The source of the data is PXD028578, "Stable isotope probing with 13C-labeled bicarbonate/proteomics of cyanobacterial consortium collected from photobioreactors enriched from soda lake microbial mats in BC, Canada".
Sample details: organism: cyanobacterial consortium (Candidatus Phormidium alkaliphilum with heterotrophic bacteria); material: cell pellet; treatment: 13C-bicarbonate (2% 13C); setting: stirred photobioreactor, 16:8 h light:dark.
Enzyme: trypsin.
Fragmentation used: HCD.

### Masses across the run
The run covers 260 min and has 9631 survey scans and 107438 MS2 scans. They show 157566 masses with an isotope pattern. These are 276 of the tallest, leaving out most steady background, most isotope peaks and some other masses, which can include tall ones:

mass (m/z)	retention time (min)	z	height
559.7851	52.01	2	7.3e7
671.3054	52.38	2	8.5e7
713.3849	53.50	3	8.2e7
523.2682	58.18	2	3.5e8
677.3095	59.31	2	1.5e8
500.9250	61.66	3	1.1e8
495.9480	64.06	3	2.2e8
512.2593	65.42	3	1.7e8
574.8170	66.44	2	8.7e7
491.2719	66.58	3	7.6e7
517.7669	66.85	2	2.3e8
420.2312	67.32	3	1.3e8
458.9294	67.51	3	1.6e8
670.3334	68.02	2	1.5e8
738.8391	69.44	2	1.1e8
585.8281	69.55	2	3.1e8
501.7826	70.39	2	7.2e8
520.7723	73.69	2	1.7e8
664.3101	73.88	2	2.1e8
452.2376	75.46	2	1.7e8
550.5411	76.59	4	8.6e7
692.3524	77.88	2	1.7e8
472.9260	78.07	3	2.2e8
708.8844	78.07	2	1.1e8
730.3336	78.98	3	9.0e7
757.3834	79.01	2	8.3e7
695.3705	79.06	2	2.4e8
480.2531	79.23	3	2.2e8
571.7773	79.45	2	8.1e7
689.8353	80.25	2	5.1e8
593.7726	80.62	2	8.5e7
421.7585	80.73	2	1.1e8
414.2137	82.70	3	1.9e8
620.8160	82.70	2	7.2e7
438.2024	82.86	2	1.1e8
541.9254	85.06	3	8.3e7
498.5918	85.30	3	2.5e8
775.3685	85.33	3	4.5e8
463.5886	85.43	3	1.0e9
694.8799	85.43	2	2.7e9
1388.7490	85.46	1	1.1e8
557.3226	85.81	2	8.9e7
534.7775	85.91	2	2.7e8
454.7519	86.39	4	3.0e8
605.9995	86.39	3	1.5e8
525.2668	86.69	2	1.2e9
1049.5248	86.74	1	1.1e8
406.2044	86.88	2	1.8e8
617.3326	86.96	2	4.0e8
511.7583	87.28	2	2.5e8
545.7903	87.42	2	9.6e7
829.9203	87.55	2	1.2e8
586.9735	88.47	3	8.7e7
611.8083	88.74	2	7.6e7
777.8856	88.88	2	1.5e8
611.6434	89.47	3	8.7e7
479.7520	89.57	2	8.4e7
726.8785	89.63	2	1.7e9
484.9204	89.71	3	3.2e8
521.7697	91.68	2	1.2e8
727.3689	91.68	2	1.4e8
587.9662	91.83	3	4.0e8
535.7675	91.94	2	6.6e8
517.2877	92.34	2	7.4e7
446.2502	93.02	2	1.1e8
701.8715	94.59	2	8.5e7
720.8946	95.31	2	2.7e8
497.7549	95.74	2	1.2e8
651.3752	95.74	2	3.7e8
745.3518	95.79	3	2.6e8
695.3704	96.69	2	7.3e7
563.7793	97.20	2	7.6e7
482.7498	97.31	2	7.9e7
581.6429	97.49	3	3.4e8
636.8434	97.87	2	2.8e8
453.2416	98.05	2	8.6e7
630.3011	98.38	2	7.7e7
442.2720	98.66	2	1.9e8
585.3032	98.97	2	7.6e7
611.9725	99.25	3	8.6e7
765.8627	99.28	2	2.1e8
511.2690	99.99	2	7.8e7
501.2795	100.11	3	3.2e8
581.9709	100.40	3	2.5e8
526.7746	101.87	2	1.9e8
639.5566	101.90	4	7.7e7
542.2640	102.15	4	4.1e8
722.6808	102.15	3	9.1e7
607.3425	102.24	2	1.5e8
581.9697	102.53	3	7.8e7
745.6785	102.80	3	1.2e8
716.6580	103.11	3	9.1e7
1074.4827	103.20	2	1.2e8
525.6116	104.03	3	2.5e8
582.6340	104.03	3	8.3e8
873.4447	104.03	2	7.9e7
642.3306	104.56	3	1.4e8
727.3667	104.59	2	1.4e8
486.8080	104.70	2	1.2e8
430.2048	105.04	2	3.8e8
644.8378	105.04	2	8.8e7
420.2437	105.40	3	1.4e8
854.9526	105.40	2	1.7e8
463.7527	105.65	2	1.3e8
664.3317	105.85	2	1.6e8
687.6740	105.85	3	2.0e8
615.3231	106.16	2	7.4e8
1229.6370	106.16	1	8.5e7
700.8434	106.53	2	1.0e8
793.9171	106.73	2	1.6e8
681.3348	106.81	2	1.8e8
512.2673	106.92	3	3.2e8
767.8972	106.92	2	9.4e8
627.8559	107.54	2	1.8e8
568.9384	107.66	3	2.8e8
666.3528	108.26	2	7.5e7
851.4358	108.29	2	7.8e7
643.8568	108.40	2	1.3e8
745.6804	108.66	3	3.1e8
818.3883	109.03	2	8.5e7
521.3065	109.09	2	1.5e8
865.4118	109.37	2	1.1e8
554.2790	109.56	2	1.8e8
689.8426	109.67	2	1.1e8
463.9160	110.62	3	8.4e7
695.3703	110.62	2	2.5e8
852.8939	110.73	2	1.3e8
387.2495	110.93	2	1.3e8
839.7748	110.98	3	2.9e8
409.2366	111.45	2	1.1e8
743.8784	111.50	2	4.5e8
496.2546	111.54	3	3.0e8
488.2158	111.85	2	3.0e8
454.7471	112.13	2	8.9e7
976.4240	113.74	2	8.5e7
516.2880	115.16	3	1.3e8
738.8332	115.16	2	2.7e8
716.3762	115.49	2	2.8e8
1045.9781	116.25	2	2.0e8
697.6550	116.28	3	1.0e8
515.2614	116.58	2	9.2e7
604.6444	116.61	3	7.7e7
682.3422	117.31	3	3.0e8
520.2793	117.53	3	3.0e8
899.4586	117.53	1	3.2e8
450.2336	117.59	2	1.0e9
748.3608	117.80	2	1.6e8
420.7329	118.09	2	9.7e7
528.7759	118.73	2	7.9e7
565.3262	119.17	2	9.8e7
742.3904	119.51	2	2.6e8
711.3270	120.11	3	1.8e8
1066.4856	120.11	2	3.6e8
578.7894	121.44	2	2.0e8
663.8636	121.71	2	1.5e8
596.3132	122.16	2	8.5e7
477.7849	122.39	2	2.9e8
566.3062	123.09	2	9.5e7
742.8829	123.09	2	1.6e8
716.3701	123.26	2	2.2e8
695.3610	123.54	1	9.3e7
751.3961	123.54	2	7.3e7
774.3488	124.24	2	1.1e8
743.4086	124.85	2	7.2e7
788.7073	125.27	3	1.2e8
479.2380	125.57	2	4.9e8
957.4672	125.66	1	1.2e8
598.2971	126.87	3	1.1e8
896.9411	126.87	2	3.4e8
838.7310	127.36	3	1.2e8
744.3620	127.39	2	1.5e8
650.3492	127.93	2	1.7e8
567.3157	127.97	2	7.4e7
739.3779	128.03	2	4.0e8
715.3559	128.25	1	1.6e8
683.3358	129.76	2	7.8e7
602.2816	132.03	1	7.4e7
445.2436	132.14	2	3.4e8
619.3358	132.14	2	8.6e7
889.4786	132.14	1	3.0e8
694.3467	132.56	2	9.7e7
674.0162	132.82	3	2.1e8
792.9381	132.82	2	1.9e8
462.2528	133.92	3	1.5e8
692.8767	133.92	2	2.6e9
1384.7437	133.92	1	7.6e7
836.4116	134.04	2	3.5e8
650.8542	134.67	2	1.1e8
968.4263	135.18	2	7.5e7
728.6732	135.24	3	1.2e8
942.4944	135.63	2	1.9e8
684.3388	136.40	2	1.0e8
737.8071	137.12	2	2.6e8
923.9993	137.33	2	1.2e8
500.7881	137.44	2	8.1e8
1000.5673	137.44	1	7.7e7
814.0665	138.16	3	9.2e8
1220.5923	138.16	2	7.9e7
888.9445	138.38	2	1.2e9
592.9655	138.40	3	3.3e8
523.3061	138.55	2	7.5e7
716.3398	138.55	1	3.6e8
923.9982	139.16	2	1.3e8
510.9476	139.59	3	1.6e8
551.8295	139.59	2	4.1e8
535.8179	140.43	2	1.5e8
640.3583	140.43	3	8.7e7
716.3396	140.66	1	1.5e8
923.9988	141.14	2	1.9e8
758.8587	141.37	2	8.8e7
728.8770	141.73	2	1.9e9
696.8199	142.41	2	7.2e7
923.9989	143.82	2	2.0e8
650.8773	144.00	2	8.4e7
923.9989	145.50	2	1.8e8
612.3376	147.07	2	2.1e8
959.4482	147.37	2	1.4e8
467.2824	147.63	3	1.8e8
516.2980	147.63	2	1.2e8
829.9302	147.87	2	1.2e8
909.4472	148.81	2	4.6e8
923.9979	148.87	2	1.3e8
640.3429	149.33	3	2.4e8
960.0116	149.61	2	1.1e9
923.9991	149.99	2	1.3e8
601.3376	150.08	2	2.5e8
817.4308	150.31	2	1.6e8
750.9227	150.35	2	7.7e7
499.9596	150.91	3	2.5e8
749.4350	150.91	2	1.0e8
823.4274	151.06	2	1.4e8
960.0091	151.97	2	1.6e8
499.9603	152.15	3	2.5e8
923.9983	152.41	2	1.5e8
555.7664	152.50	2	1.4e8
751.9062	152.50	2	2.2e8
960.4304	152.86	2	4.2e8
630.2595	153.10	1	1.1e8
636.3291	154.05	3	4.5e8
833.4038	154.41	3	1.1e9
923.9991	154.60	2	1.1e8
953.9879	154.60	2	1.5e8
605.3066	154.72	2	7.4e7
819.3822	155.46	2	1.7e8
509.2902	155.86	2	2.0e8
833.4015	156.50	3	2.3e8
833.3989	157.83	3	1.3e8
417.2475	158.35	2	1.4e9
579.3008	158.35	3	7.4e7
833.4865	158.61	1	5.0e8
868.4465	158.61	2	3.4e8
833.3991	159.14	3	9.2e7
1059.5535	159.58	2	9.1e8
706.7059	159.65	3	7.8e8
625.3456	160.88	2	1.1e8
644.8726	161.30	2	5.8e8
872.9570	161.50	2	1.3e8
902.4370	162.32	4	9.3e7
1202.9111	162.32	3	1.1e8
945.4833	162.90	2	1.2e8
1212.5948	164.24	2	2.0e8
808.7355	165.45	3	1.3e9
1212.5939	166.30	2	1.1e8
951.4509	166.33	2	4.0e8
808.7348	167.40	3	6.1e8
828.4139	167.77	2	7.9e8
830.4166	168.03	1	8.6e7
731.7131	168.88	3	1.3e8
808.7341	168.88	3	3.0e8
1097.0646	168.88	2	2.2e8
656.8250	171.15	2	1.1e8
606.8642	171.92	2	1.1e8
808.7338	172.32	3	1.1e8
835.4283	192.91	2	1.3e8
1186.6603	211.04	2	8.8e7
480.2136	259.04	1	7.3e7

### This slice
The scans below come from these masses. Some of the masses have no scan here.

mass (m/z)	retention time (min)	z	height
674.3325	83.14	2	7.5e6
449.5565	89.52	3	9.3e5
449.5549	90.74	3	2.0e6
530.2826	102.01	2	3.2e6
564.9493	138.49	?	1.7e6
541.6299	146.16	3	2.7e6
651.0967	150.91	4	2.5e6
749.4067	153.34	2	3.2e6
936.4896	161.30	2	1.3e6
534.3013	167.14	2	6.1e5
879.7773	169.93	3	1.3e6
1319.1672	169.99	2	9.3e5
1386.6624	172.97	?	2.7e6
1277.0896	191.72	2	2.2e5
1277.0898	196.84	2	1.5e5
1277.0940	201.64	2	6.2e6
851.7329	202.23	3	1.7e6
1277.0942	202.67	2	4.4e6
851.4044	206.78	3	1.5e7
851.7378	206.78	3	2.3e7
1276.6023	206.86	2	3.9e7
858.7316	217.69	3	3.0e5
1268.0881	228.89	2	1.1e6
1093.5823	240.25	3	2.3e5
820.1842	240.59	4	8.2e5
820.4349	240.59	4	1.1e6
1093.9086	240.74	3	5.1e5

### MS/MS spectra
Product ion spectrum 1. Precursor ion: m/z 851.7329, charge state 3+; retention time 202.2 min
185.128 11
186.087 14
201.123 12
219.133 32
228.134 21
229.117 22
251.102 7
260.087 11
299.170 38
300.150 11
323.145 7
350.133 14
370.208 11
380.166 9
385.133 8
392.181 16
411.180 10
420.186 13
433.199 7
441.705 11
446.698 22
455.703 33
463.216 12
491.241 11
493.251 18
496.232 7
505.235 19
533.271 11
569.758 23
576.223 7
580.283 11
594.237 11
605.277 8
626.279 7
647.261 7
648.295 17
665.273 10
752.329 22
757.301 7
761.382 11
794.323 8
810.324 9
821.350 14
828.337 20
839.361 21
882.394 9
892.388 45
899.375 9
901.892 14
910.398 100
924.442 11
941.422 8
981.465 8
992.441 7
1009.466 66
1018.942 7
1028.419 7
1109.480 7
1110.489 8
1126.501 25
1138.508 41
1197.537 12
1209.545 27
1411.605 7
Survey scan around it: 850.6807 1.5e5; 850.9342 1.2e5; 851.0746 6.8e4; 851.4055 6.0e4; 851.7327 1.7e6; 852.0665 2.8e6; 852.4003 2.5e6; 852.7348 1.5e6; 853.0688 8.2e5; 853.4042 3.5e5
Top candidate: ANHGLSGDSAVEAN[Deamidated]SYLDYAINALS
Probability: 95%
Close rivals: none close
Assigned peaks:
int(AI)	185.128
b2+	186.087
y2-H2O+	201.123
y2+	219.133
int(IN)	228.134
int(VE)	229.117
int(SY)	251.102
int(SGD)	260.087
int(AIN)	299.170
b3+	323.145
int(DYA)	350.133
int(AINA)	370.208
b4+	380.166
int(YLD)	392.181
b9-H2O++	411.180
b9++	420.186
b10-H2O++	446.698
b10++	455.703
int(LDYA)	463.216
b5+	493.251
b11-H2O++	496.232
b11++	505.235
b12++	569.758
b6+	580.283
b13++	605.277
b8+	752.329
b9-H2O+	821.350
b9+	839.361
b10-H2O+	892.388
b18++	901.892
b10+	910.398
a11+	981.465
b11-NH3+	992.441
b11+	1009.466
b20++	1018.942
b12+	1138.508
b13+	1209.545
b15+	1411.605

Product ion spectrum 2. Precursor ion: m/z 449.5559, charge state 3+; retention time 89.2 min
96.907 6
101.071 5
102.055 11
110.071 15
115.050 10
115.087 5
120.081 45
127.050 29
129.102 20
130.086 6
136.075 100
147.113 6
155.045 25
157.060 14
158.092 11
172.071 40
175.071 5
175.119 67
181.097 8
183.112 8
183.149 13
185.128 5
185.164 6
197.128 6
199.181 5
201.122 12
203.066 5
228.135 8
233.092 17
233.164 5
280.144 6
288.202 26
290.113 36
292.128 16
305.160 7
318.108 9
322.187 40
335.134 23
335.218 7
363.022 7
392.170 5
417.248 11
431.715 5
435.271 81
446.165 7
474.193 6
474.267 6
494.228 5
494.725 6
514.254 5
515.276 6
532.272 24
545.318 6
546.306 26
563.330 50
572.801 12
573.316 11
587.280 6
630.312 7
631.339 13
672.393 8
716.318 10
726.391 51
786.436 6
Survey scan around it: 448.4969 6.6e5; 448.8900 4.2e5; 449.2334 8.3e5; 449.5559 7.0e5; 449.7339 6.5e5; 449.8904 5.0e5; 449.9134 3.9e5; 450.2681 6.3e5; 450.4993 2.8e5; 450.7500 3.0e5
Top candidate: SDDRIEVDELR
Probability: 99%
Close rivals: none close
Assigned peaks:
imm. E	102.055
y1-NH3+	158.092
a2+	175.071
y1+	175.119
b2+	203.066
y2+	288.202
y3+	417.248
b4+	474.193
y4-H2O+	514.254
y4+	532.272
y9++	572.801
b5+	587.280
y10++	630.312
y5+	631.339
b6+	716.318
Probably co-isolated: GNYQLFR (2+, m/z 449.23): b2+ 172.071, y2+ 322.187, b3+ 335.134, y3+ 435.271, y4+ 563.330, y5+ 726.391

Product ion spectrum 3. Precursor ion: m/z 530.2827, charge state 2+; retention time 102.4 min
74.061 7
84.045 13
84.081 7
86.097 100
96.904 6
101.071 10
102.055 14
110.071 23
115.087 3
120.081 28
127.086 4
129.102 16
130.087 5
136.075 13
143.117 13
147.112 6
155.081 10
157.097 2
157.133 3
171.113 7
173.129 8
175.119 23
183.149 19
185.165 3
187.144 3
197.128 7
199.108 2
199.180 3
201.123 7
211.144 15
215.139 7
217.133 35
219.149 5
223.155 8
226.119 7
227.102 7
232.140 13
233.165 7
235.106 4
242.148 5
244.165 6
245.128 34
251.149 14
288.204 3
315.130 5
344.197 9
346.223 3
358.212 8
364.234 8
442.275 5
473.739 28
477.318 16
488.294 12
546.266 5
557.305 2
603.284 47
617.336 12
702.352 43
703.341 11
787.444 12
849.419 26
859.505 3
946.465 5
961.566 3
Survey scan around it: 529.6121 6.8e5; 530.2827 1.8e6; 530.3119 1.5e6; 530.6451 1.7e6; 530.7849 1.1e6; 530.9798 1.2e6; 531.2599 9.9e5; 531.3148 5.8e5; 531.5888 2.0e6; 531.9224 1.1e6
Top candidate: IPFVGNAEGR
Probability: 99%
Close rivals: none close
Assigned peaks:
imm. E-H2O	84.045
imm. L/I	86.097
imm. E	102.055
imm. F	120.081
int(VG-CO)	129.102
int(VG)	157.097
y1+	175.119
a2+	183.149
b2+	211.144
int(PF-CO)	217.133
y2+	232.140
int(PF)	245.128
int(NAE)	315.130
int(PFV)	344.197
b3+	358.212
y9++	473.739
y5+	546.266
y6+	603.284
y7+	702.352
y8+	849.419
y9+	946.465
Probably co-isolated: HLILPEVGLEGQKR (3+, m/z 530.31): b2+ 251.149, b3+ 364.234, b4+ 477.318, y4+ 488.294, y5+ 617.336, y7+ 787.444, b8+ 859.505

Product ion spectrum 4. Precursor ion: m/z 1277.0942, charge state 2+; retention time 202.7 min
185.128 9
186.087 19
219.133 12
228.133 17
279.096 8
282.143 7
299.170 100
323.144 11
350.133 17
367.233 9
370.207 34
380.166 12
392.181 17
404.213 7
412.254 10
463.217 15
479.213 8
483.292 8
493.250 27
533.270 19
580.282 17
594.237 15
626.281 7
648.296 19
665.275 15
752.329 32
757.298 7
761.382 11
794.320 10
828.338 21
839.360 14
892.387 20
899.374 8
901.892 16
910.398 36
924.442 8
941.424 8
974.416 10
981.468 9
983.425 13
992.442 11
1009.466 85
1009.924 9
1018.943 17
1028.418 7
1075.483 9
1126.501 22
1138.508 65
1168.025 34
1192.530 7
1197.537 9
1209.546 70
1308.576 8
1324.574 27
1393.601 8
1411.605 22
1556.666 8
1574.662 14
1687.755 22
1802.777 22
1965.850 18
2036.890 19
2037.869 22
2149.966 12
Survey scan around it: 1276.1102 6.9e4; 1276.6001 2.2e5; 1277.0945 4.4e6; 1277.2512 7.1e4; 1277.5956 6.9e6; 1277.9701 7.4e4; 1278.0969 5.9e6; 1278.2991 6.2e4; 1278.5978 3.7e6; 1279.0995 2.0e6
Same neutral mass as scan 1, in a different charge state and at about the same time. Recurring here: scan 1's b10+, b11+, b12+, b13+, b15+, b18++, b20++ and y2+.
Top candidate: ANHGLSGDSAVEAN[Deamidated]SYLDYAINALS
Probability: 99%
Close rivals: none close
Assigned peaks:
int(AI)	185.128
b2+	186.087
y2+	219.133
int(IN)	228.133
int(DY)	279.096
int(AIN)	299.170
b3+	323.144
int(DYA)	350.133
int(AINA)	370.207
b4+	380.166
int(YLD)	392.181
y4+	404.213
int(INAL)	412.254
int(LDYA)	463.217
int(N[Deamidated]SYL)	479.213
b5+	493.250
b6+	580.282
b8+	752.329
b9+	839.360
b10-H2O+	892.387
b18++	901.892
b10+	910.398
b19-H2O++	974.416
a11+	981.468
b19++	983.425
b11-NH3+	992.442
b11+	1009.466
b20++	1018.943
b21++	1075.483
b12+	1138.508
b23++	1168.025
b13-NH3+	1192.530
b13+	1209.546
b14+	1324.574
b15-H2O+	1393.601
b15+	1411.605
b16-H2O+	1556.666
b16+	1574.662
b17+	1687.755
b18+	1802.777
b19+	1965.850
b20+	2036.890
b21+	2149.966

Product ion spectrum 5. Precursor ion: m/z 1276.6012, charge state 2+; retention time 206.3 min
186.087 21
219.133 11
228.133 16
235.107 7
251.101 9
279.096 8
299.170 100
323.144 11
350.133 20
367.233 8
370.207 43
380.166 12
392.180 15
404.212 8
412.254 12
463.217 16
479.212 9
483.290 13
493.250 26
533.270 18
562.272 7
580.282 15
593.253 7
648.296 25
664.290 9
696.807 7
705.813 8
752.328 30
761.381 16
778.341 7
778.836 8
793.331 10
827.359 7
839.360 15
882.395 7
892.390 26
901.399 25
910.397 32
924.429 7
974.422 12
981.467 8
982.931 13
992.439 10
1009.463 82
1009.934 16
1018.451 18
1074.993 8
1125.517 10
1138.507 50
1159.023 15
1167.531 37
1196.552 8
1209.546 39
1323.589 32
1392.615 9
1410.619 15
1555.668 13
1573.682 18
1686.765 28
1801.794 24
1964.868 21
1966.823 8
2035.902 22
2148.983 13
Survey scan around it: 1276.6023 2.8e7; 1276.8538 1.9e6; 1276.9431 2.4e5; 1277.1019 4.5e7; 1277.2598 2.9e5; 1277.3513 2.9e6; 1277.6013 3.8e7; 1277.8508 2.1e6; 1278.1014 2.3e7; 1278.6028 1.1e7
Against scan 4, the neutral mass is about 0.99 Da lighter. Shared peaks include that scan's b8+, b9+, b10+, b11+, b12+, b13+, y2+ and y4+. Moved by the same mass: that scan's b14+ to 1323.589, b15+ to 1410.619, b16+ to 1573.682, b17+ to 1686.765, b18+ to 1801.794.
Top candidate: ANHGLSGDSAVEANSYLDYAINALS
Probability: 99%
Close rivals: none close
Assigned peaks:
b2+	186.087
y2+	219.133
int(IN)	228.133
int(YA)	235.107
int(SY)	251.101
int(DY)	279.096
int(AIN)	299.170
b3+	323.144
int(DYA)	350.133
int(AINA)	370.207
b4+	380.166
int(YLD)	392.180
y4+	404.212
int(INAL)	412.254
int(LDYA)	463.217
int(SYLD)	479.212
b5+	493.250
b6-H2O+	562.272
b6+	580.282
b15-H2O++	696.807
b15++	705.813
b8+	752.328
b16-H2O++	778.341
b16-NH3++	778.836
b9+	839.360
b10-H2O+	892.390
b18++	901.399
b10+	910.397
b19-NH3++	974.422
a11+	981.467
b19++	982.931
b11-NH3+	992.439
b11+	1009.463
b20-NH3++	1009.934
b20++	1018.451
b21++	1074.993
b12+	1138.507
b23-NH3++	1159.023
b23++	1167.531
b13+	1209.546
b14+	1323.589
b15-H2O+	1392.615
b15+	1410.619
b16-H2O+	1555.668
b16+	1573.682
b17+	1686.765
b18+	1801.794
b19+	1964.868
b20+	2035.902
b21+	2148.983

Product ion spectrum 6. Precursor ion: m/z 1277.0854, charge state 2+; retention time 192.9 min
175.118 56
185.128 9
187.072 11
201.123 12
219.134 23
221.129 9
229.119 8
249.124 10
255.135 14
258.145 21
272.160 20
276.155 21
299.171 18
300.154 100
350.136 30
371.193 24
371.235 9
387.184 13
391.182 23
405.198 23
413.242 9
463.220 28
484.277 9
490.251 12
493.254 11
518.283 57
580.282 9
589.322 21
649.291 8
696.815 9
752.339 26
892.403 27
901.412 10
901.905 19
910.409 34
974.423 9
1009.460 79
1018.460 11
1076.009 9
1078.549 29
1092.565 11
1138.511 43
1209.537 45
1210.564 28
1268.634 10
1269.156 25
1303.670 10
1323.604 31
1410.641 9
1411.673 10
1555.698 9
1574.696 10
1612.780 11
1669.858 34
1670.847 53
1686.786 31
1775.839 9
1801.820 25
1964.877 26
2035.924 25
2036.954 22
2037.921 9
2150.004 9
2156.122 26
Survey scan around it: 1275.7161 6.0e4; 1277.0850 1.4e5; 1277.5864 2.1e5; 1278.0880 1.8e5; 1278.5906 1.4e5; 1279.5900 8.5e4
The same precursor as scan 4, but 10 min earlier. A modification may sit on another residue here, which would move the fragments between the two sites. Recurring here: that scan's b5+, b6+, b8+, b10+, b11+, b12+, b13+ and y2+.
Top candidate: ANHGLSGDSAVEANSYLDYAIN[Deamidated]ALS
Probability: 98%
Close rivals: none close
Assigned peaks:
int(AI)	185.128
int(N[Deamidated]A)	187.072
y2-H2O+	201.123
y2+	219.134
int(VE)	229.119
int(GLS)	258.145
y3-H2O+	272.160
int(DYA)	350.136
int(AVEA)	371.193
y4-H2O+	387.184
y4+	405.198
int(IN[Deamidated]AL)	413.242
int(LDYA)	463.220
b5+	493.254
y5+	518.283
b6+	580.282
y6+	589.322
b15-H2O++	696.815
b8+	752.339
b10-H2O+	892.403
b18++	901.412
b10+	910.409
b19-NH3++	974.423
b11+	1009.460
b20++	1018.460
b12+	1138.511
b13+	1209.537
b14+	1323.604
b15+	1410.641
b16-H2O+	1555.698
b17+	1686.786
b18+	1801.820
b19+	1964.877
b20+	2035.924

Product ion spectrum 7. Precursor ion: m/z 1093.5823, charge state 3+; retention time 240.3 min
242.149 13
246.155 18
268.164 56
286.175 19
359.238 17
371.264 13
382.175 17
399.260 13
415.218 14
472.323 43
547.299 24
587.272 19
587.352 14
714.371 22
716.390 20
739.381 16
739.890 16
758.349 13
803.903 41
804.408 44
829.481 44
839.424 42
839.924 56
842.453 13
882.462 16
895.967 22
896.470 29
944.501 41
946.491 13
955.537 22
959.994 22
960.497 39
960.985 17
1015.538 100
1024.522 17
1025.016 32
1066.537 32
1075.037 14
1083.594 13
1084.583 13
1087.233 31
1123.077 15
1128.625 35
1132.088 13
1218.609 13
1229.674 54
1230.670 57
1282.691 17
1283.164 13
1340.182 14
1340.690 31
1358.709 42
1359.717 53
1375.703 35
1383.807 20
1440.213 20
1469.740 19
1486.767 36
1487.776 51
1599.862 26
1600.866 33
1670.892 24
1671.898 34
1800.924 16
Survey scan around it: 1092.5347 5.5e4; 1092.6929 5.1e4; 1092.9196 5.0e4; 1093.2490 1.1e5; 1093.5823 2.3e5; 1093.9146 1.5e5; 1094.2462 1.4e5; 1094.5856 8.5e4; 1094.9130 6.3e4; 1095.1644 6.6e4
Top candidate: LTALEADKIQQEHEALQETIADLEDILAR isolated at M+2
Probability: 85%
Close rivals: none close
Assigned peaks:
int(IQ)	242.149
y2+	246.155
b3-H2O+	268.164
b3+	286.175
y3+	359.238
a4+	371.264
b4+	399.260
int(TALE)	415.218
y4+	472.323
y5+	587.352
b7+	714.371
y6+	716.390
b13++	739.381
b14++	803.903
b14++ M+1	804.408
y7+	829.481
b15++	839.424
b15++ M+1	839.924
b8+	842.453
b16++	895.967
b16++ M+1	896.470
y8+	944.501
b9+	955.537
b17++	959.994
y17-NH3++	960.497
y9+	1015.538
b18++	1024.522
y18-NH3++	1025.016
b19-NH3++	1066.537
b19++	1075.037
b10+	1083.594
prec-NH3+++	1087.233
b20-NH3++	1123.077
y10+	1128.625
y11+	1229.674
y11+ M+1	1230.670
b12+	1340.690
y12+	1358.709
y12+ M+1	1359.717
y13-NH3+	1469.740
y13+	1486.767
y13+ M+1	1487.776
y14+	1599.862
y14+ M+1	1600.866
y15+	1670.892
y15+ M+1	1671.898

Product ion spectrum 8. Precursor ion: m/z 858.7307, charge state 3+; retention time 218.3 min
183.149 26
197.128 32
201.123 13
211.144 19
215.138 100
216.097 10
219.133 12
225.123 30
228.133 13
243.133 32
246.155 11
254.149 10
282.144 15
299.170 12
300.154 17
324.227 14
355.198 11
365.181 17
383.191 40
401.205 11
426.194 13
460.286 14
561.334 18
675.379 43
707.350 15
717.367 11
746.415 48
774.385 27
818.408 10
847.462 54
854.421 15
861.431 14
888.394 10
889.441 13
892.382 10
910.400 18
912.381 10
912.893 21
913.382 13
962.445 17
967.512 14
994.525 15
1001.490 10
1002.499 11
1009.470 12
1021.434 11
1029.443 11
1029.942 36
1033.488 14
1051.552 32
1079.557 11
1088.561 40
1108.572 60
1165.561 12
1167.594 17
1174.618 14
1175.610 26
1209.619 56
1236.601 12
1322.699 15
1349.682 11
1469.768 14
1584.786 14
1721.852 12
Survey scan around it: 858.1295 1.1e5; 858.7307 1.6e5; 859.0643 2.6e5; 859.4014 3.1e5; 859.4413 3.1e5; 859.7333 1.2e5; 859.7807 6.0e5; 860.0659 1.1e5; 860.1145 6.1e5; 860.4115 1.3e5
Top candidate: ANHGLSGDSAVEANSYLDYAINALS with a sodium ion in place of a proton (+21.982 Da); the site is not settled
Probability: 40%
Close rivals: none close
Assigned peaks:
y2-H2O+	201.123
y2+	219.133
b10-H2O+	892.382
b10+	910.400
y9+	1001.490
y9+ M+1	1002.499
b11+	1009.470
b20++	1029.443

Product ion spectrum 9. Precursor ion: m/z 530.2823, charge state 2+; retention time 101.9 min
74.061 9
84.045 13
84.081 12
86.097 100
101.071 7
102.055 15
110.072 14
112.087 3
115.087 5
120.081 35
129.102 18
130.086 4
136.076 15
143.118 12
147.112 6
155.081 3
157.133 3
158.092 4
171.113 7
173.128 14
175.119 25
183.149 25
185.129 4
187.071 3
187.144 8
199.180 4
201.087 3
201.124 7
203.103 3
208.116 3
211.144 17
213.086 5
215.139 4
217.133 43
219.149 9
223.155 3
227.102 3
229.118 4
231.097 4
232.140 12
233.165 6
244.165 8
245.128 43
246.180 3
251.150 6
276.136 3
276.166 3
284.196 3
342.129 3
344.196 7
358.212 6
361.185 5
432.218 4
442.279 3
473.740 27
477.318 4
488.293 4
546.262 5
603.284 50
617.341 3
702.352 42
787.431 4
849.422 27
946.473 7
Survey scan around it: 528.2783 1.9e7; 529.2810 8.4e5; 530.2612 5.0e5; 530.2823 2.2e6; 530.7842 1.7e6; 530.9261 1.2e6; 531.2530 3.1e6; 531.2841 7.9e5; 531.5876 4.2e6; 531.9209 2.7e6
Same precursor as scan 3. The peaks in common include that scan's y1+, y2+, y5+, y6+, y7+, y8+, y9+ and y9++.
Top candidate: IPFVGNAEGR
Probability: 99%
Close rivals: none close
Assigned peaks:
imm. E-H2O	84.045
imm. L/I	86.097
imm. E	102.055
imm. R-NH3	112.087
imm. F	120.081
y1-NH3+	158.092
y1+	175.119
a2+	183.149
int(EG)	187.071
int(AE)	201.087
b2+	211.144
int(PF-CO)	217.133
y2+	232.140
int(PF)	245.128
int(PFV)	344.196
b3+	358.212
y3+	361.185
y4+	432.218
y9++	473.740
y5+	546.262
y6+	603.284
y7+	702.352
y8+	849.422
y9+	946.473

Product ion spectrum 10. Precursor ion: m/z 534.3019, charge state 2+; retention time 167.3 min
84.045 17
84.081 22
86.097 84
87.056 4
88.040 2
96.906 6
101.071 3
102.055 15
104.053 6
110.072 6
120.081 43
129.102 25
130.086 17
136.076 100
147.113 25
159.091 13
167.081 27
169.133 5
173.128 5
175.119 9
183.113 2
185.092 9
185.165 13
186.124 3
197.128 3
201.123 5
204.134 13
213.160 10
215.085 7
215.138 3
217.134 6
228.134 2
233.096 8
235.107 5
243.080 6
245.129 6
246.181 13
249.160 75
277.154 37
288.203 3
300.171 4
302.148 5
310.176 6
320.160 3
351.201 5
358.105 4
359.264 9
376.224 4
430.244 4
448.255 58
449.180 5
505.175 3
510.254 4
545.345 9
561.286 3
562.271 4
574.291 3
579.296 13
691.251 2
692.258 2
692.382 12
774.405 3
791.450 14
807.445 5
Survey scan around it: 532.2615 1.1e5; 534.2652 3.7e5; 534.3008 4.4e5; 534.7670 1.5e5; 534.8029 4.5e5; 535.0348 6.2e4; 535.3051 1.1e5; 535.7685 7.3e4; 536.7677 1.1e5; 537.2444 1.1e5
Top candidate: YLVLMPFGK
Probability: 99%
Close rivals: none close
Assigned peaks:
imm. K-NH3	84.081
imm. L/I	86.097
imm. M	104.053
imm. F	120.081
y1-H2O+	129.102
y1-NH3+	130.086
imm. Y	136.076
y1+	147.113
int(LV-CO)	185.165
y2-H2O+	186.124
y2+	204.134
int(LV)	213.160
int(PF-CO)	217.134
int(PF)	245.129
a2+	249.160
b2+	277.154
int(PFG)	302.148
y3+	351.201
b3+	376.224
y4-H2O+	430.244
y4+	448.255
y5-NH3+	562.271
y5+	579.296
y6+	692.382
y7+	791.450

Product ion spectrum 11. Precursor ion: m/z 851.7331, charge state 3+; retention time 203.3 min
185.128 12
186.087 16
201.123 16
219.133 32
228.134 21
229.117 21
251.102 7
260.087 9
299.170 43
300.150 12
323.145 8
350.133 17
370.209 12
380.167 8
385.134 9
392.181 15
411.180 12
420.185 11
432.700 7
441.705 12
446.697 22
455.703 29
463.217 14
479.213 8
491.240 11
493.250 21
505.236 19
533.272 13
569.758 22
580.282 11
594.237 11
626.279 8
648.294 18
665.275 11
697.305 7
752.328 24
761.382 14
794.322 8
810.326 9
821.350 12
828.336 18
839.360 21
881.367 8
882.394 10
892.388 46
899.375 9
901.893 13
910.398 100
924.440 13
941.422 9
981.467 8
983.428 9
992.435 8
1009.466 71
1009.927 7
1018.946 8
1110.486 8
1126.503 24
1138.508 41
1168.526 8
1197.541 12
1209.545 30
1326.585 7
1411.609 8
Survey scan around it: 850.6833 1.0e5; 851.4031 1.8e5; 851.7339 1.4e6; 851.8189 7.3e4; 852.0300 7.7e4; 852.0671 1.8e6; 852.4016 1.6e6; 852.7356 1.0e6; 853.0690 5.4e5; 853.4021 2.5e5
Same precursor as scan 1. Recurring here: scan 1's b11++, b12+, b12++, b13+, b15+, b18++, b20++ and y2+.
Top candidate: ANHGLSGDSAVEAN[Deamidated]SYLDYAINALS
Probability: 95%
Close rivals: none close
Assigned peaks:
int(AI)	185.128
b2+	186.087
y2-H2O+	201.123
y2+	219.133
int(IN)	228.134
int(VE)	229.117
int(SY)	251.102
int(SGD)	260.087
int(AIN)	299.170
b3+	323.145
int(DYA)	350.133
int(AINA)	370.209
b4+	380.167
int(YLD)	392.181
b9-H2O++	411.180
b9++	420.185
b10-H2O++	446.697
b10++	455.703
int(LDYA)	463.217
int(N[Deamidated]SYL)	479.213
b5+	493.250
b11++	505.236
b12++	569.758
b6+	580.282
b15-H2O++	697.305
b8+	752.328
b9-H2O+	821.350
b9+	839.360
b10-H2O+	892.388
b18++	901.893
b10+	910.398
a11+	981.467
b19++	983.428
b11-NH3+	992.435
b11+	1009.466
b20++	1018.946
b12+	1138.508
b13+	1209.545
b15+	1411.609

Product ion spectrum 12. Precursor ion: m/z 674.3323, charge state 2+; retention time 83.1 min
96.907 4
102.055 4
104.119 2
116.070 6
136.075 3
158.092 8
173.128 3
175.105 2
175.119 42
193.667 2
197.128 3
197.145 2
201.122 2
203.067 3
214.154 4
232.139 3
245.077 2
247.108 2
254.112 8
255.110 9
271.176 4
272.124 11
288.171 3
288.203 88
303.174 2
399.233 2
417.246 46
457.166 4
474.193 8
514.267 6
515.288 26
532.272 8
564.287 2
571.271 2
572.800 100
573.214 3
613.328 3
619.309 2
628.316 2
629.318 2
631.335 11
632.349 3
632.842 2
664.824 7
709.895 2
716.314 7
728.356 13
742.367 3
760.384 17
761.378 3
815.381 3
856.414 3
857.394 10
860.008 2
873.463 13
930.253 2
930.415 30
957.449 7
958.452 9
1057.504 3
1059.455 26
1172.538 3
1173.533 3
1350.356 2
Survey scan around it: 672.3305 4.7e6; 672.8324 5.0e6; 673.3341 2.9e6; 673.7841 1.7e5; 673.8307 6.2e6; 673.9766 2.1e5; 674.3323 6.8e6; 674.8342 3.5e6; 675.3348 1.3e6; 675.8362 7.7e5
Top candidate: SDDRIEVDELR isolated at M+1
Probability: 99%
Close rivals: none close
Assigned peaks:
imm. E	102.055
y1-NH3+	158.092
y1+	175.119
b2+	203.067
int(DE)	245.077
y2-NH3+	271.176
y2+	288.203
y3-H2O+	399.233
y3+	417.246
b4-NH3+	457.166
b4+	474.193
y4-H2O+	514.267
y8++	515.288
y4+	532.272
y9-NH3++	564.287
y9++	572.800
y5-H2O+	613.328
y5+	631.335
prec-H2O++	664.824
b6+	716.314
y6-H2O+	742.367
y6+	760.384
b7+	815.381
y7+	873.463
b8+	930.415
b9+	1059.455
b10+	1172.538
b10+ M+1	1173.533

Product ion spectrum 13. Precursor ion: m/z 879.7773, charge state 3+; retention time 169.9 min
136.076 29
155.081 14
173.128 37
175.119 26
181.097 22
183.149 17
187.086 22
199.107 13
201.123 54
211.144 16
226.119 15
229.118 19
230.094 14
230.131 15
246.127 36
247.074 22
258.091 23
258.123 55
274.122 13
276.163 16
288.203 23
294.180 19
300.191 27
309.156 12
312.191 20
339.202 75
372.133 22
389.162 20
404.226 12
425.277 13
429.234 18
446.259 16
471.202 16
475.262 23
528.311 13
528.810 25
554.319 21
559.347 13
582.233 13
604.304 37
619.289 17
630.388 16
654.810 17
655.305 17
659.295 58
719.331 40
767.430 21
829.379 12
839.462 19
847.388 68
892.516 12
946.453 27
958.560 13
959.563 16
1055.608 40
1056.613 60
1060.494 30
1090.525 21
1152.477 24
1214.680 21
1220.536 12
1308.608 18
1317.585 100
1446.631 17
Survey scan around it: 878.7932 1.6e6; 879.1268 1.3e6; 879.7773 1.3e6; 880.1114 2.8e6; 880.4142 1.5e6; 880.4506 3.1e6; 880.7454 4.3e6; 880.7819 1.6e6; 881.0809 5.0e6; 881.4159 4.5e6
Top candidate: SLVEPLQPTLIEPC[Carbamidomethyl]NVQDEAQTR
Probability: 99%
Close rivals: none close
Assigned peaks:
a2+	173.128
y1+	175.119
b2+	201.123
y2+	276.163
int(PTL-H2O)	294.180
b3+	300.191
int(PTL)	312.191
int(PLQ)	339.202
int(PC[Carbamidomethyl]N)	372.133
y3+	404.226
int(PTLI)	425.277
b4+	429.234
int(PC[Carbamidomethyl]NV)	471.202
y4+	475.262
int(PTLIE)	554.319
y5+	604.304
y11++	659.295
y6+	719.331
b7+	767.430
y7-H2O+	829.379
y7+	847.388
y8+	946.453
y9+	1060.494
y10+	1220.536
y11+	1317.585
y12+	1446.631

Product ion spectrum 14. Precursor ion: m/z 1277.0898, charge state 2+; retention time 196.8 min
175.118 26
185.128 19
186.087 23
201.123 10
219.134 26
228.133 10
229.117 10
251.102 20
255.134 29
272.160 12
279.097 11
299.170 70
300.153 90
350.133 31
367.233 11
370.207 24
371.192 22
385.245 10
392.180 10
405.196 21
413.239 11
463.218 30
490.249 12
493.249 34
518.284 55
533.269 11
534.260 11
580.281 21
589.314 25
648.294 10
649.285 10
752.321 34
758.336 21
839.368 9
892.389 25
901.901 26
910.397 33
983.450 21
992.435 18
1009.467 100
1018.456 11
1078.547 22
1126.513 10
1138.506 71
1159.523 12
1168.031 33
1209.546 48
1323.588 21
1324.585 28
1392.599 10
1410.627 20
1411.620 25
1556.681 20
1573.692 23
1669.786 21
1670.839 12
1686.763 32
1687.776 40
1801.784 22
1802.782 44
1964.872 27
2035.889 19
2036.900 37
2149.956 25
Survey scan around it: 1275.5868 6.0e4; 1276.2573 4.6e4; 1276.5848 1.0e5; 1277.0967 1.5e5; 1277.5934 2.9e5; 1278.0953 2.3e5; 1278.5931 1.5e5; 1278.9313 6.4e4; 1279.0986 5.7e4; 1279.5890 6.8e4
The same precursor as scan 4, but 6 min earlier. A modification may sit on another residue here, which would move the fragments between the two sites. Shared peaks include scan 4's b8+, b9+, b10+, b11+, b12+, b13+, b23++ and y2+.
Top candidate: ANHGLSGDSAVEANSYLDYAIN[Deamidated]ALS
Probability: 98%
Close rivals: none close
Assigned peaks:
int(AI)	185.128
b2+	186.087
y2-H2O+	201.123
y2+	219.134
int(VE)	229.117
int(SY)	251.102
y3-H2O+	272.160
int(DY)	279.097
int(AVE)	300.153
int(DYA)	350.133
int(AVEA)	371.192
int(YLD)	392.180
y4+	405.196
int(IN[Deamidated]AL)	413.239
int(LDYA)	463.218
b5+	493.249
y5+	518.284
b6+	580.281
y6+	589.314
b8+	752.321
b9+	839.368
b10-H2O+	892.389
b10+	910.397
b11-NH3+	992.435
b11+	1009.467
b20++	1018.456
y10-NH3+	1126.513
b12+	1138.506
b23-NH3++	1159.523
b23++	1168.031
b13+	1209.546
b14+	1323.588
b14+ M+1	1324.585
b15-H2O+	1392.599
b15+	1410.627
b15+ M+1	1411.620
b16+	1573.692
b17+	1686.763
b17+ M+1	1687.776
b18+	1801.784
b18+ M+1	1802.782
b19+	1964.872
b20+	2035.889
b20+ M+1	2036.900

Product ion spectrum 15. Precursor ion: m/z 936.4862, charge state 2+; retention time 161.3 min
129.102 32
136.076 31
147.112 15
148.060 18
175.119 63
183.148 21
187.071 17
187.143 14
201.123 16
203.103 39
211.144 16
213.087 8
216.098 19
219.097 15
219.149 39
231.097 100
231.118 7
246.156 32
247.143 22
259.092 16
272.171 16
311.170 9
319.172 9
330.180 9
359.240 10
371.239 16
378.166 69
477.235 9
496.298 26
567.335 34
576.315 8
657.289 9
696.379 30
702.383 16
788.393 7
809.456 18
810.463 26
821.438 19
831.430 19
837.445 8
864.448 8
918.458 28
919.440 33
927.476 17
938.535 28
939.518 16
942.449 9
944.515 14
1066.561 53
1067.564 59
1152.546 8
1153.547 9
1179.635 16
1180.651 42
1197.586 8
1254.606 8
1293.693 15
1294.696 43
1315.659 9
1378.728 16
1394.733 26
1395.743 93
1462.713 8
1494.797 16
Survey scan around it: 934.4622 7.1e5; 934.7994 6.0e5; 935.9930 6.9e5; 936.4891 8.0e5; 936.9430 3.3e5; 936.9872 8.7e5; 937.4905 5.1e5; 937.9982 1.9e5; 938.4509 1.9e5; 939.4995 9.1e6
Top candidate: TEFVTNLEQLEAHIAR isolated at M+1
Probability: 95%
Close rivals: TEFVTN[Deamidated]LEQLEAHIAR - 5%
A deamidated peptide is hard to tell from a heavier isotope of the unmodified one.
Assigned peaks, assuming the first:
y1+	175.119
a2+	203.103
b2-H2O+	213.087
b2+	231.097
y2+	246.156
y3+	359.240
b3+	378.166
b4+	477.235
y4+	496.298
y5+	567.335
y6+	696.379
y7+	809.456
y7+ M+1	810.463
prec-NH3++	927.476
y9+	1066.561
y9+ M+1	1067.564
y11+	1293.693
y11+ M+1	1294.696
y12+	1394.733
y12+ M+1	1395.743

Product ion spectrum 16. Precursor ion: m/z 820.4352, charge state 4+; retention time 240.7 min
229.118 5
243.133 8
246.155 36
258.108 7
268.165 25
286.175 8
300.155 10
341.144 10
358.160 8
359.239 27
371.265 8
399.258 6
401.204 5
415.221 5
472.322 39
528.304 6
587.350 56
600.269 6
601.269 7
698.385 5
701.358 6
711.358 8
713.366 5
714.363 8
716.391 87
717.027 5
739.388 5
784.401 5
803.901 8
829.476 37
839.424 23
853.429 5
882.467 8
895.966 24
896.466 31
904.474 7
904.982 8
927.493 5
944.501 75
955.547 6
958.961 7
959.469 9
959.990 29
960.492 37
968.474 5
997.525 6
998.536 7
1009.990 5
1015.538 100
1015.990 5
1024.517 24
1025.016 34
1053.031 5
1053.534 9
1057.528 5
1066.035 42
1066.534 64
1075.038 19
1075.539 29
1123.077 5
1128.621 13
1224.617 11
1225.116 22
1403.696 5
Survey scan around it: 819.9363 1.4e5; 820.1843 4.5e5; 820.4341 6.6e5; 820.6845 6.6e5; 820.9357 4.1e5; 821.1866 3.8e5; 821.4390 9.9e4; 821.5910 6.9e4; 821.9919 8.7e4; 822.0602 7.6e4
Top candidate: LTALEADKIQQEHEALQETIADLEDILAR isolated at M+2
Probability: 99%
Close rivals: none close
Assigned peaks:
int(DL)	229.118
int(LE)	243.133
y2+	246.155
int(QE)	258.108
b3-H2O+	268.165
b3+	286.175
int(IAD)	300.155
int(DLE)	358.160
y3+	359.239
a4+	371.265
b4+	399.258
int(TIAD)	401.204
y4+	472.322
b5+	528.304
y5+	587.350
y6-H2O+	698.385
b7+	714.363
y6+	716.391
b19+++	717.027
b13++	739.388
b14++	803.901
y7+	829.476
b15++	839.424
b16++	895.966
b16++ M+1	896.466
y8+	944.501
b9+	955.547
b17++	959.990
y17-NH3++	960.492
y9-H2O+	997.525
y9-H2O+ M+1	998.536
y9+	1015.538
b18-NH3++	1015.990
b18++	1024.517
y18-NH3++	1025.016
b19-H2O++	1066.035
b19-NH3++	1066.534
b19++	1075.038
b19++ M+1	1075.539
b20-NH3++	1123.077
y10+	1128.621
b22++	1224.617
b22++ M+1	1225.116

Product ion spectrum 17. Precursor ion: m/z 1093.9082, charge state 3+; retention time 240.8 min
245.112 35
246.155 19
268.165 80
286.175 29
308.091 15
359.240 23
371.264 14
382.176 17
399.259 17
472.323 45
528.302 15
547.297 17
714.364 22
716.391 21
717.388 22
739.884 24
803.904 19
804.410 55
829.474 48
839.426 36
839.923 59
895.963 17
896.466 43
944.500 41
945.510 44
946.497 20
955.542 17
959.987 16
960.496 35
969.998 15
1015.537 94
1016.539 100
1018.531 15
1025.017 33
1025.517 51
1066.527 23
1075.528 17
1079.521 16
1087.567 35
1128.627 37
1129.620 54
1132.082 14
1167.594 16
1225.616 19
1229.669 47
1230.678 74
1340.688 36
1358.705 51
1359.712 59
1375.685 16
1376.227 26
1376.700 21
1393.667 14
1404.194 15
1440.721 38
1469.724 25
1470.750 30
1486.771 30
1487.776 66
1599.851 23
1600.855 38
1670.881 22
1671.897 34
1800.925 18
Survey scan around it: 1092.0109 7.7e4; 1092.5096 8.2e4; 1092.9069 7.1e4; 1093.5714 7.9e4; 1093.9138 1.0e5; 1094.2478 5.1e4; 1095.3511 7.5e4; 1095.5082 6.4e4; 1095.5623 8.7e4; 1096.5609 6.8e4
Top candidate: LTALEADKIQQEHEALQ[Deamidated]ETIADLEDILAR isolated at M+2
Probability: 40%
Close rivals: LTALEADKIQQ[Deamidated]EHEALQETIADLEDILAR isolated at M+2 - 20%; LTALEADKIQQEHEALQETIADLEDILAR isolated at M+3 - 15%; LTALEADKIQ[Deamidated]QEHEALQETIADLEDILAR isolated at M+2 - 15%
A deamidated peptide is hard to tell from a heavier isotope of the unmodified one.
Assigned peaks, assuming the first:
y2+	246.155
b3-H2O+	268.165
b3+	286.175
y3+	359.240
a4+	371.264
b4+	399.259
y4+	472.323
b5+	528.302
b7+	714.364
y6+	716.391
y6+ M+1	717.388
b14++	803.904
b14++ M+1	804.410
y7+	829.474
b15++	839.426
b15++ M+1	839.923
b16++	895.963
b16++ M+1	896.466
y8+	944.500
y8+ M+1	945.510
b9+	955.542
b17++	960.496
y9+	1015.537
y9+ M+1	1016.539
b18++	1025.017
b18++ M+1	1025.517
b19-H2O++	1066.527
b19++	1075.528
y10+	1128.627
y10+ M+1	1129.620
b20++	1132.082
b21++	1167.594
y11+	1229.669
y11+ M+1	1230.678
b12+	1340.688
y12+	1358.705
y12+ M+1	1359.712
y24++	1375.685
y14+	1600.855
y16+	1800.925

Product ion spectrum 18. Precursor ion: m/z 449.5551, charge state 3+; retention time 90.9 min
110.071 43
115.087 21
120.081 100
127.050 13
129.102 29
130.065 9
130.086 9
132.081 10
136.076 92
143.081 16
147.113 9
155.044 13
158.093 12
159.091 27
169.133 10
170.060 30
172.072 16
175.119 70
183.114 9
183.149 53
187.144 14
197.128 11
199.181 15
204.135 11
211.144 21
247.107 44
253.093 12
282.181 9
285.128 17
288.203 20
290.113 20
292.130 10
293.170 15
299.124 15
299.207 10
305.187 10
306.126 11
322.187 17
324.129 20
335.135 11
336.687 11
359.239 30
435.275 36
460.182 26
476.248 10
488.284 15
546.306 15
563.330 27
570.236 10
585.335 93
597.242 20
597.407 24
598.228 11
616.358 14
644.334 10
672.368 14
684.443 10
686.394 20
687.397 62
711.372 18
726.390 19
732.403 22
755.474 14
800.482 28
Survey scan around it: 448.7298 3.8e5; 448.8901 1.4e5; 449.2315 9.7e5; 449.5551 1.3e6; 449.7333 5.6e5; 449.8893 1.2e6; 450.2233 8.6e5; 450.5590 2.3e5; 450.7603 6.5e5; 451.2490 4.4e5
Top candidate: SDDRIEVDELR
Probability: 60%
Close rivals: none close
Assigned peaks:
y1-NH3+	158.093
y1+	175.119
y2+	288.203
Probably co-isolated: GNYQLFR (2+, m/z 449.23): b2+ 172.072, y2+ 322.187, b3+ 335.135, y3+ 435.275, y4+ 563.330, y5+ 726.390

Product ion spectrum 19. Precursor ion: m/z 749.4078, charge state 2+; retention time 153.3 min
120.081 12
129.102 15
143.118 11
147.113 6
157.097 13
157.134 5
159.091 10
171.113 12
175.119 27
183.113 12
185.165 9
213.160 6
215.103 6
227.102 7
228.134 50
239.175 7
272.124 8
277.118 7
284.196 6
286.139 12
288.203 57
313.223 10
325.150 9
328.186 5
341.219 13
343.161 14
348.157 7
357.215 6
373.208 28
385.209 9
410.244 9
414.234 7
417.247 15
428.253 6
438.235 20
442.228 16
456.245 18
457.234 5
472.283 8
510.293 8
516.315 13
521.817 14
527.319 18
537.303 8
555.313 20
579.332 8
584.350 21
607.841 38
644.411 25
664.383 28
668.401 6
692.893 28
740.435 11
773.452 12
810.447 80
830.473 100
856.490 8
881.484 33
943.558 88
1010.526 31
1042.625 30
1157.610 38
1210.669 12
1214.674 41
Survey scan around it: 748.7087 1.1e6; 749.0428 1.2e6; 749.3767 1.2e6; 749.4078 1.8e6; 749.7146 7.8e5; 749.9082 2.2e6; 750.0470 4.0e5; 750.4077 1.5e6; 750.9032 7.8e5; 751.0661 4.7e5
Top candidate: GVALFEAPEPLAQR
Probability: 99%
Close rivals: none close
Assigned peaks:
imm. F	120.081
a2+	129.102
b2+	157.097
y1+	175.119
b3+	228.134
int(VAL)	284.196
a4+	313.223
b4+	341.219
int(FEA)	348.157
y5+	584.350
y7+	810.447
y8+	881.484
y9+	1010.526

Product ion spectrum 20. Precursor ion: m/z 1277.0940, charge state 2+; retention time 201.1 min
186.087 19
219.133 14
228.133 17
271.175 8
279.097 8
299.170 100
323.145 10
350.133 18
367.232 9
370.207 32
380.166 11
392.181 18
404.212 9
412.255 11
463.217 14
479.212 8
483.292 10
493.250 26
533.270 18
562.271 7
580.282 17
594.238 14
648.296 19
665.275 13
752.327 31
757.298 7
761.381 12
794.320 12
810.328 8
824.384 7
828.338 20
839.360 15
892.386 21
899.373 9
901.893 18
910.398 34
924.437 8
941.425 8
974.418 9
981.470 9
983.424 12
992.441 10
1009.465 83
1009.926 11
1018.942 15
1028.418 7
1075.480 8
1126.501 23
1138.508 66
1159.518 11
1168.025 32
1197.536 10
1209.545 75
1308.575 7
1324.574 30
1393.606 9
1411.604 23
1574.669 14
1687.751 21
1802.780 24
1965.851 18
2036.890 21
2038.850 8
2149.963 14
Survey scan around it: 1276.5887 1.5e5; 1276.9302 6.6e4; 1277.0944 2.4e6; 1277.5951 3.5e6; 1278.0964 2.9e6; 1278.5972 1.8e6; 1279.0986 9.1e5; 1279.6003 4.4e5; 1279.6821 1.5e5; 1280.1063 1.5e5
Same precursor as scan 4, but 2 min earlier. Recurring here: scan 4's b19++, b20+, b20++, b21+, b21++, b23++, y2+ and y4+.
Top candidate: ANHGLSGDSAVEAN[Deamidated]SYLDYAINALS
Probability: 99%
Close rivals: none close
Assigned peaks:
b2+	186.087
y2+	219.133
int(IN)	228.133
int(DY)	279.097
int(AIN)	299.170
b3+	323.145
int(DYA)	350.133
int(AINA)	370.207
b4+	380.166
int(YLD)	392.181
y4+	404.212
int(INAL)	412.255
int(LDYA)	463.217
int(N[Deamidated]SYL)	479.212
b5+	493.250
b6-H2O+	562.271
b6+	580.282
b8+	752.327
b9+	839.360
b10-H2O+	892.386
b18++	901.893
b10+	910.398
b19-H2O++	974.418
a11+	981.470
b19++	983.424
b11-NH3+	992.441
b11+	1009.465
b20++	1018.942
b21++	1075.480
b12+	1138.508
b23-NH3++	1159.518
b23++	1168.025
b13+	1209.545
b14+	1324.574
b15+	1411.604
b16+	1574.669
b17+	1687.751
b18+	1802.780
b19+	1965.851
b20+	2036.890
b21+	2149.963

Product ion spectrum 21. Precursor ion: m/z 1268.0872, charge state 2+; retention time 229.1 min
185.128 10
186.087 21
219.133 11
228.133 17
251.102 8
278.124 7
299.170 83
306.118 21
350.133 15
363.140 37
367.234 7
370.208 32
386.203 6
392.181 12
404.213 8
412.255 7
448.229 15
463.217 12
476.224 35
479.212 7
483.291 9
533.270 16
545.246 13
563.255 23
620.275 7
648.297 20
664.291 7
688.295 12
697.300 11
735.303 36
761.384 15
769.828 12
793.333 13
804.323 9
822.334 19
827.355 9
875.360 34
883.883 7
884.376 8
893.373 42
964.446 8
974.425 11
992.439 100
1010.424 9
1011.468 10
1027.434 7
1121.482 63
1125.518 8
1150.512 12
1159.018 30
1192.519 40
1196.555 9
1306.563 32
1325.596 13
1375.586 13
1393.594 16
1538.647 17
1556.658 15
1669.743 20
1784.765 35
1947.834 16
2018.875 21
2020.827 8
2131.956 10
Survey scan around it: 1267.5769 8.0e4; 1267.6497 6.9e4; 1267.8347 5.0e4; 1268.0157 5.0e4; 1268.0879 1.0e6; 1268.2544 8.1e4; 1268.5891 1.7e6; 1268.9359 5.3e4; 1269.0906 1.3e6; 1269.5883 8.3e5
Compared with scan 5, this peptide measures about 17.03 Da lighter. Shared peaks include scan 5's y2+ and y4+. Moved by the same mass: that scan's b3+ to 306.118, b4+ to 363.140, b5+ to 476.224, b6+ to 563.255, b8+ to 735.303.
Top candidate: AN[Ammonia-loss]HGLSGDSAVEANSYLDYAINALS
Probability: 70%
Close rivals: none close
Assigned peaks:
int(AI)	185.128
int(AN)	186.087
y2+	219.133
int(IN)	228.133
int(SY)	251.102
a3+	278.124
int(AIN)	299.170
b3+	306.118
int(DYA)	350.133
b4+	363.140
int(AINA)	370.208
y4-H2O+	386.203
int(YLD)	392.181
y4+	404.213
int(INAL)	412.255
a5+	448.229
int(LDYA)	463.217
b5+	476.224
int(SYLD)	479.212
b6-H2O+	545.246
b6+	563.255
b7+	620.275
b15-H2O++	688.295
b15++	697.300
b8+	735.303
b16-H2O++	769.828
b9-H2O+	804.323
b9+	822.334
b10-H2O+	875.360
b18-H2O++	883.883
b18-NH3++	884.376
b10+	893.373
a11+	964.446
b19++	974.425
b11+	992.439
b12+	1121.482
b23-NH3++	1150.512
b23++	1159.018
b13+	1192.519
b14+	1306.563
b15-H2O+	1375.586
b15+	1393.594
b16-H2O+	1538.647
b16+	1556.658
b17+	1669.743
b18+	1784.765
b19+	1947.834
b20+	2018.875
b21+	2131.956

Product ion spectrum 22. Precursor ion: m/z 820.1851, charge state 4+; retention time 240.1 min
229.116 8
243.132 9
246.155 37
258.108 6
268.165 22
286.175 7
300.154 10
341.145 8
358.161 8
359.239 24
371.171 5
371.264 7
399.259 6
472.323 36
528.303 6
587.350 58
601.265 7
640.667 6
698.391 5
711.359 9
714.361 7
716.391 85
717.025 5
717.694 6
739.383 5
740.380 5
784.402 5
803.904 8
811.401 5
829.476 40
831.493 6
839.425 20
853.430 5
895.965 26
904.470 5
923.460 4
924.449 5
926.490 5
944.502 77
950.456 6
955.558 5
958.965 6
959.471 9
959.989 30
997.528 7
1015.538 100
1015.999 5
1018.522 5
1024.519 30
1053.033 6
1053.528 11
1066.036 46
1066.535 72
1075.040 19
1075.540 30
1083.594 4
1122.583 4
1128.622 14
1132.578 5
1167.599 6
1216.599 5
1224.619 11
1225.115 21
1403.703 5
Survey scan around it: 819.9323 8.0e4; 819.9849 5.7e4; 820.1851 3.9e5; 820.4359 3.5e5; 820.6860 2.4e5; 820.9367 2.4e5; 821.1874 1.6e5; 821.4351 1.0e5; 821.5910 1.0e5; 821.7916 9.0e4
Top candidate: LTALEADKIQQEHEALQETIADLEDILAR isolated at M+1
Probability: 99%
Close rivals: none close
Assigned peaks:
int(DL)	229.116
int(LE)	243.132
y2+	246.155
int(QE)	258.108
b3-H2O+	268.165
b3+	286.175
int(IAD)	300.154
int(DLE)	358.161
y3+	359.239
a4+	371.264
b4+	399.259
y4+	472.323
b5+	528.303
y5+	587.350
b7+	714.361
y6+	716.391
b19+++	717.025
b13++	739.383
b14++	803.904
y7+	829.476
b15++	839.425
b16++	895.965
y8-H2O+	926.490
y8+	944.502
b17++	959.989
y9-H2O+	997.528
y9+	1015.538
b18-NH3++	1015.999
b18++	1024.519
b19-H2O++	1066.036
b19-NH3++	1066.535
b19++	1075.040
b19++ M+1	1075.540
b10+	1083.594
b20-H2O++	1122.583
y10+	1128.622
b22++	1224.619
b22++ M+1	1225.115

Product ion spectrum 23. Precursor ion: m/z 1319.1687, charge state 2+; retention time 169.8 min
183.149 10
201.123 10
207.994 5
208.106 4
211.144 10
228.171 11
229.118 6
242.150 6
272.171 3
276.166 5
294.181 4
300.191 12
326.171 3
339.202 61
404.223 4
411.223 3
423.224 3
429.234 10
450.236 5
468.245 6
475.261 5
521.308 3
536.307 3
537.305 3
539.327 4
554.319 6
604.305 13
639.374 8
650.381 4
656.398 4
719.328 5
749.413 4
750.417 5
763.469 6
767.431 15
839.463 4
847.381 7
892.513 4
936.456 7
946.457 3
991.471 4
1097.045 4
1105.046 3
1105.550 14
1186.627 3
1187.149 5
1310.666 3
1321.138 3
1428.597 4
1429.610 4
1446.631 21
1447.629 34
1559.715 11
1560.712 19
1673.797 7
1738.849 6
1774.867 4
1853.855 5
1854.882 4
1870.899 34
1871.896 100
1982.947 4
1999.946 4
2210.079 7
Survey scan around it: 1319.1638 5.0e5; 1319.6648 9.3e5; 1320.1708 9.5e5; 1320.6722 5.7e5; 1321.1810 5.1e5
The same neutral mass as scan 13, in a different charge state and at about the same time. Recurring here: scan 13's y2+, y3+, y4+, y5+, y6+, y7+, y8+ and y12+.
Top candidate: SLVEPLQPTLIEPC[Carbamidomethyl]NVQDEAQTR
Probability: 99%
Close rivals: none close
Assigned peaks:
b2+	201.123
y2+	276.166
b3+	300.191
int(VEP)	326.171
int(PLQ)	339.202
y3+	404.223
b4-H2O+	411.223
b4+	429.234
int(EPLQ)	468.245
y4+	475.261
int(PLQPT)	537.305
int(PTLIE)	554.319
y5+	604.305
b6+	639.374
y6+	719.328
b7-H2O+	749.413
b7+	767.431
y7+	847.381
y8+	946.457
y17-NH3++	991.471
y19++	1105.046
prec-NH3++	1310.666
y12-H2O+	1428.597
y12-NH3+	1429.610
y12+	1446.631
y12+ M+1	1447.629
y13+	1559.715
y13+ M+1	1560.712
y16-NH3+	1853.855
y16+	1870.899

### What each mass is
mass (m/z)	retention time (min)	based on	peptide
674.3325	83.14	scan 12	SDDRIEVDELR isolated at M+1
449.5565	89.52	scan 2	SDDRIEVDELR
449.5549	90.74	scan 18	SDDRIEVDELR (uncertain)
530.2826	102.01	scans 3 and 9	IPFVGNAEGR
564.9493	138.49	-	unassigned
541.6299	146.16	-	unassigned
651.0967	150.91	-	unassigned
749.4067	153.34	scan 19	GVALFEAPEPLAQR
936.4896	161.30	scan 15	TEFVTNLEQLEAHIAR isolated at M+1
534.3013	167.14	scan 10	YLVLMPFGK
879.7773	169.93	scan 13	SLVEPLQPTLIEPC[Carbamidomethyl]NVQDEAQTR
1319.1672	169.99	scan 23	SLVEPLQPTLIEPC[Carbamidomethyl]NVQDEAQTR
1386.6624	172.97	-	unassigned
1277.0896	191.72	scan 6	ANHGLSGDSAVEANSYLDYAIN[Deamidated]ALS
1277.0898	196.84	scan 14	ANHGLSGDSAVEANSYLDYAIN[Deamidated]ALS
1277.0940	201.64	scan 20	ANHGLSGDSAVEAN[Deamidated]SYLDYAINALS
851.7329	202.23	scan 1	ANHGLSGDSAVEAN[Deamidated]SYLDYAINALS
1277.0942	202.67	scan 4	ANHGLSGDSAVEAN[Deamidated]SYLDYAINALS
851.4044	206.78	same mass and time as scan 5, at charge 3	ANHGLSGDSAVEANSYLDYAINALS
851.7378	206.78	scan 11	ANHGLSGDSAVEAN[Deamidated]SYLDYAINALS
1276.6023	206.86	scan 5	ANHGLSGDSAVEANSYLDYAINALS
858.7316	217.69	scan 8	ANHGLSGDSAVEANSYLDYAINALS with a sodium ion in place of a proton (+21.982 Da); the site is not settled (only a guess)
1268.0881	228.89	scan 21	AN[Ammonia-loss]HGLSGDSAVEANSYLDYAINALS (uncertain)
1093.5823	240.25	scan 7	LTALEADKIQQEHEALQETIADLEDILAR isolated at M+2
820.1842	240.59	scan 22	LTALEADKIQQEHEALQETIADLEDILAR isolated at M+1
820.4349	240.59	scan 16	LTALEADKIQQEHEALQETIADLEDILAR isolated at M+2
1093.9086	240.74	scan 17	LTALEADKIQQEHEALQ[Deamidated]ETIADLEDILAR isolated at M+2 (uncertain)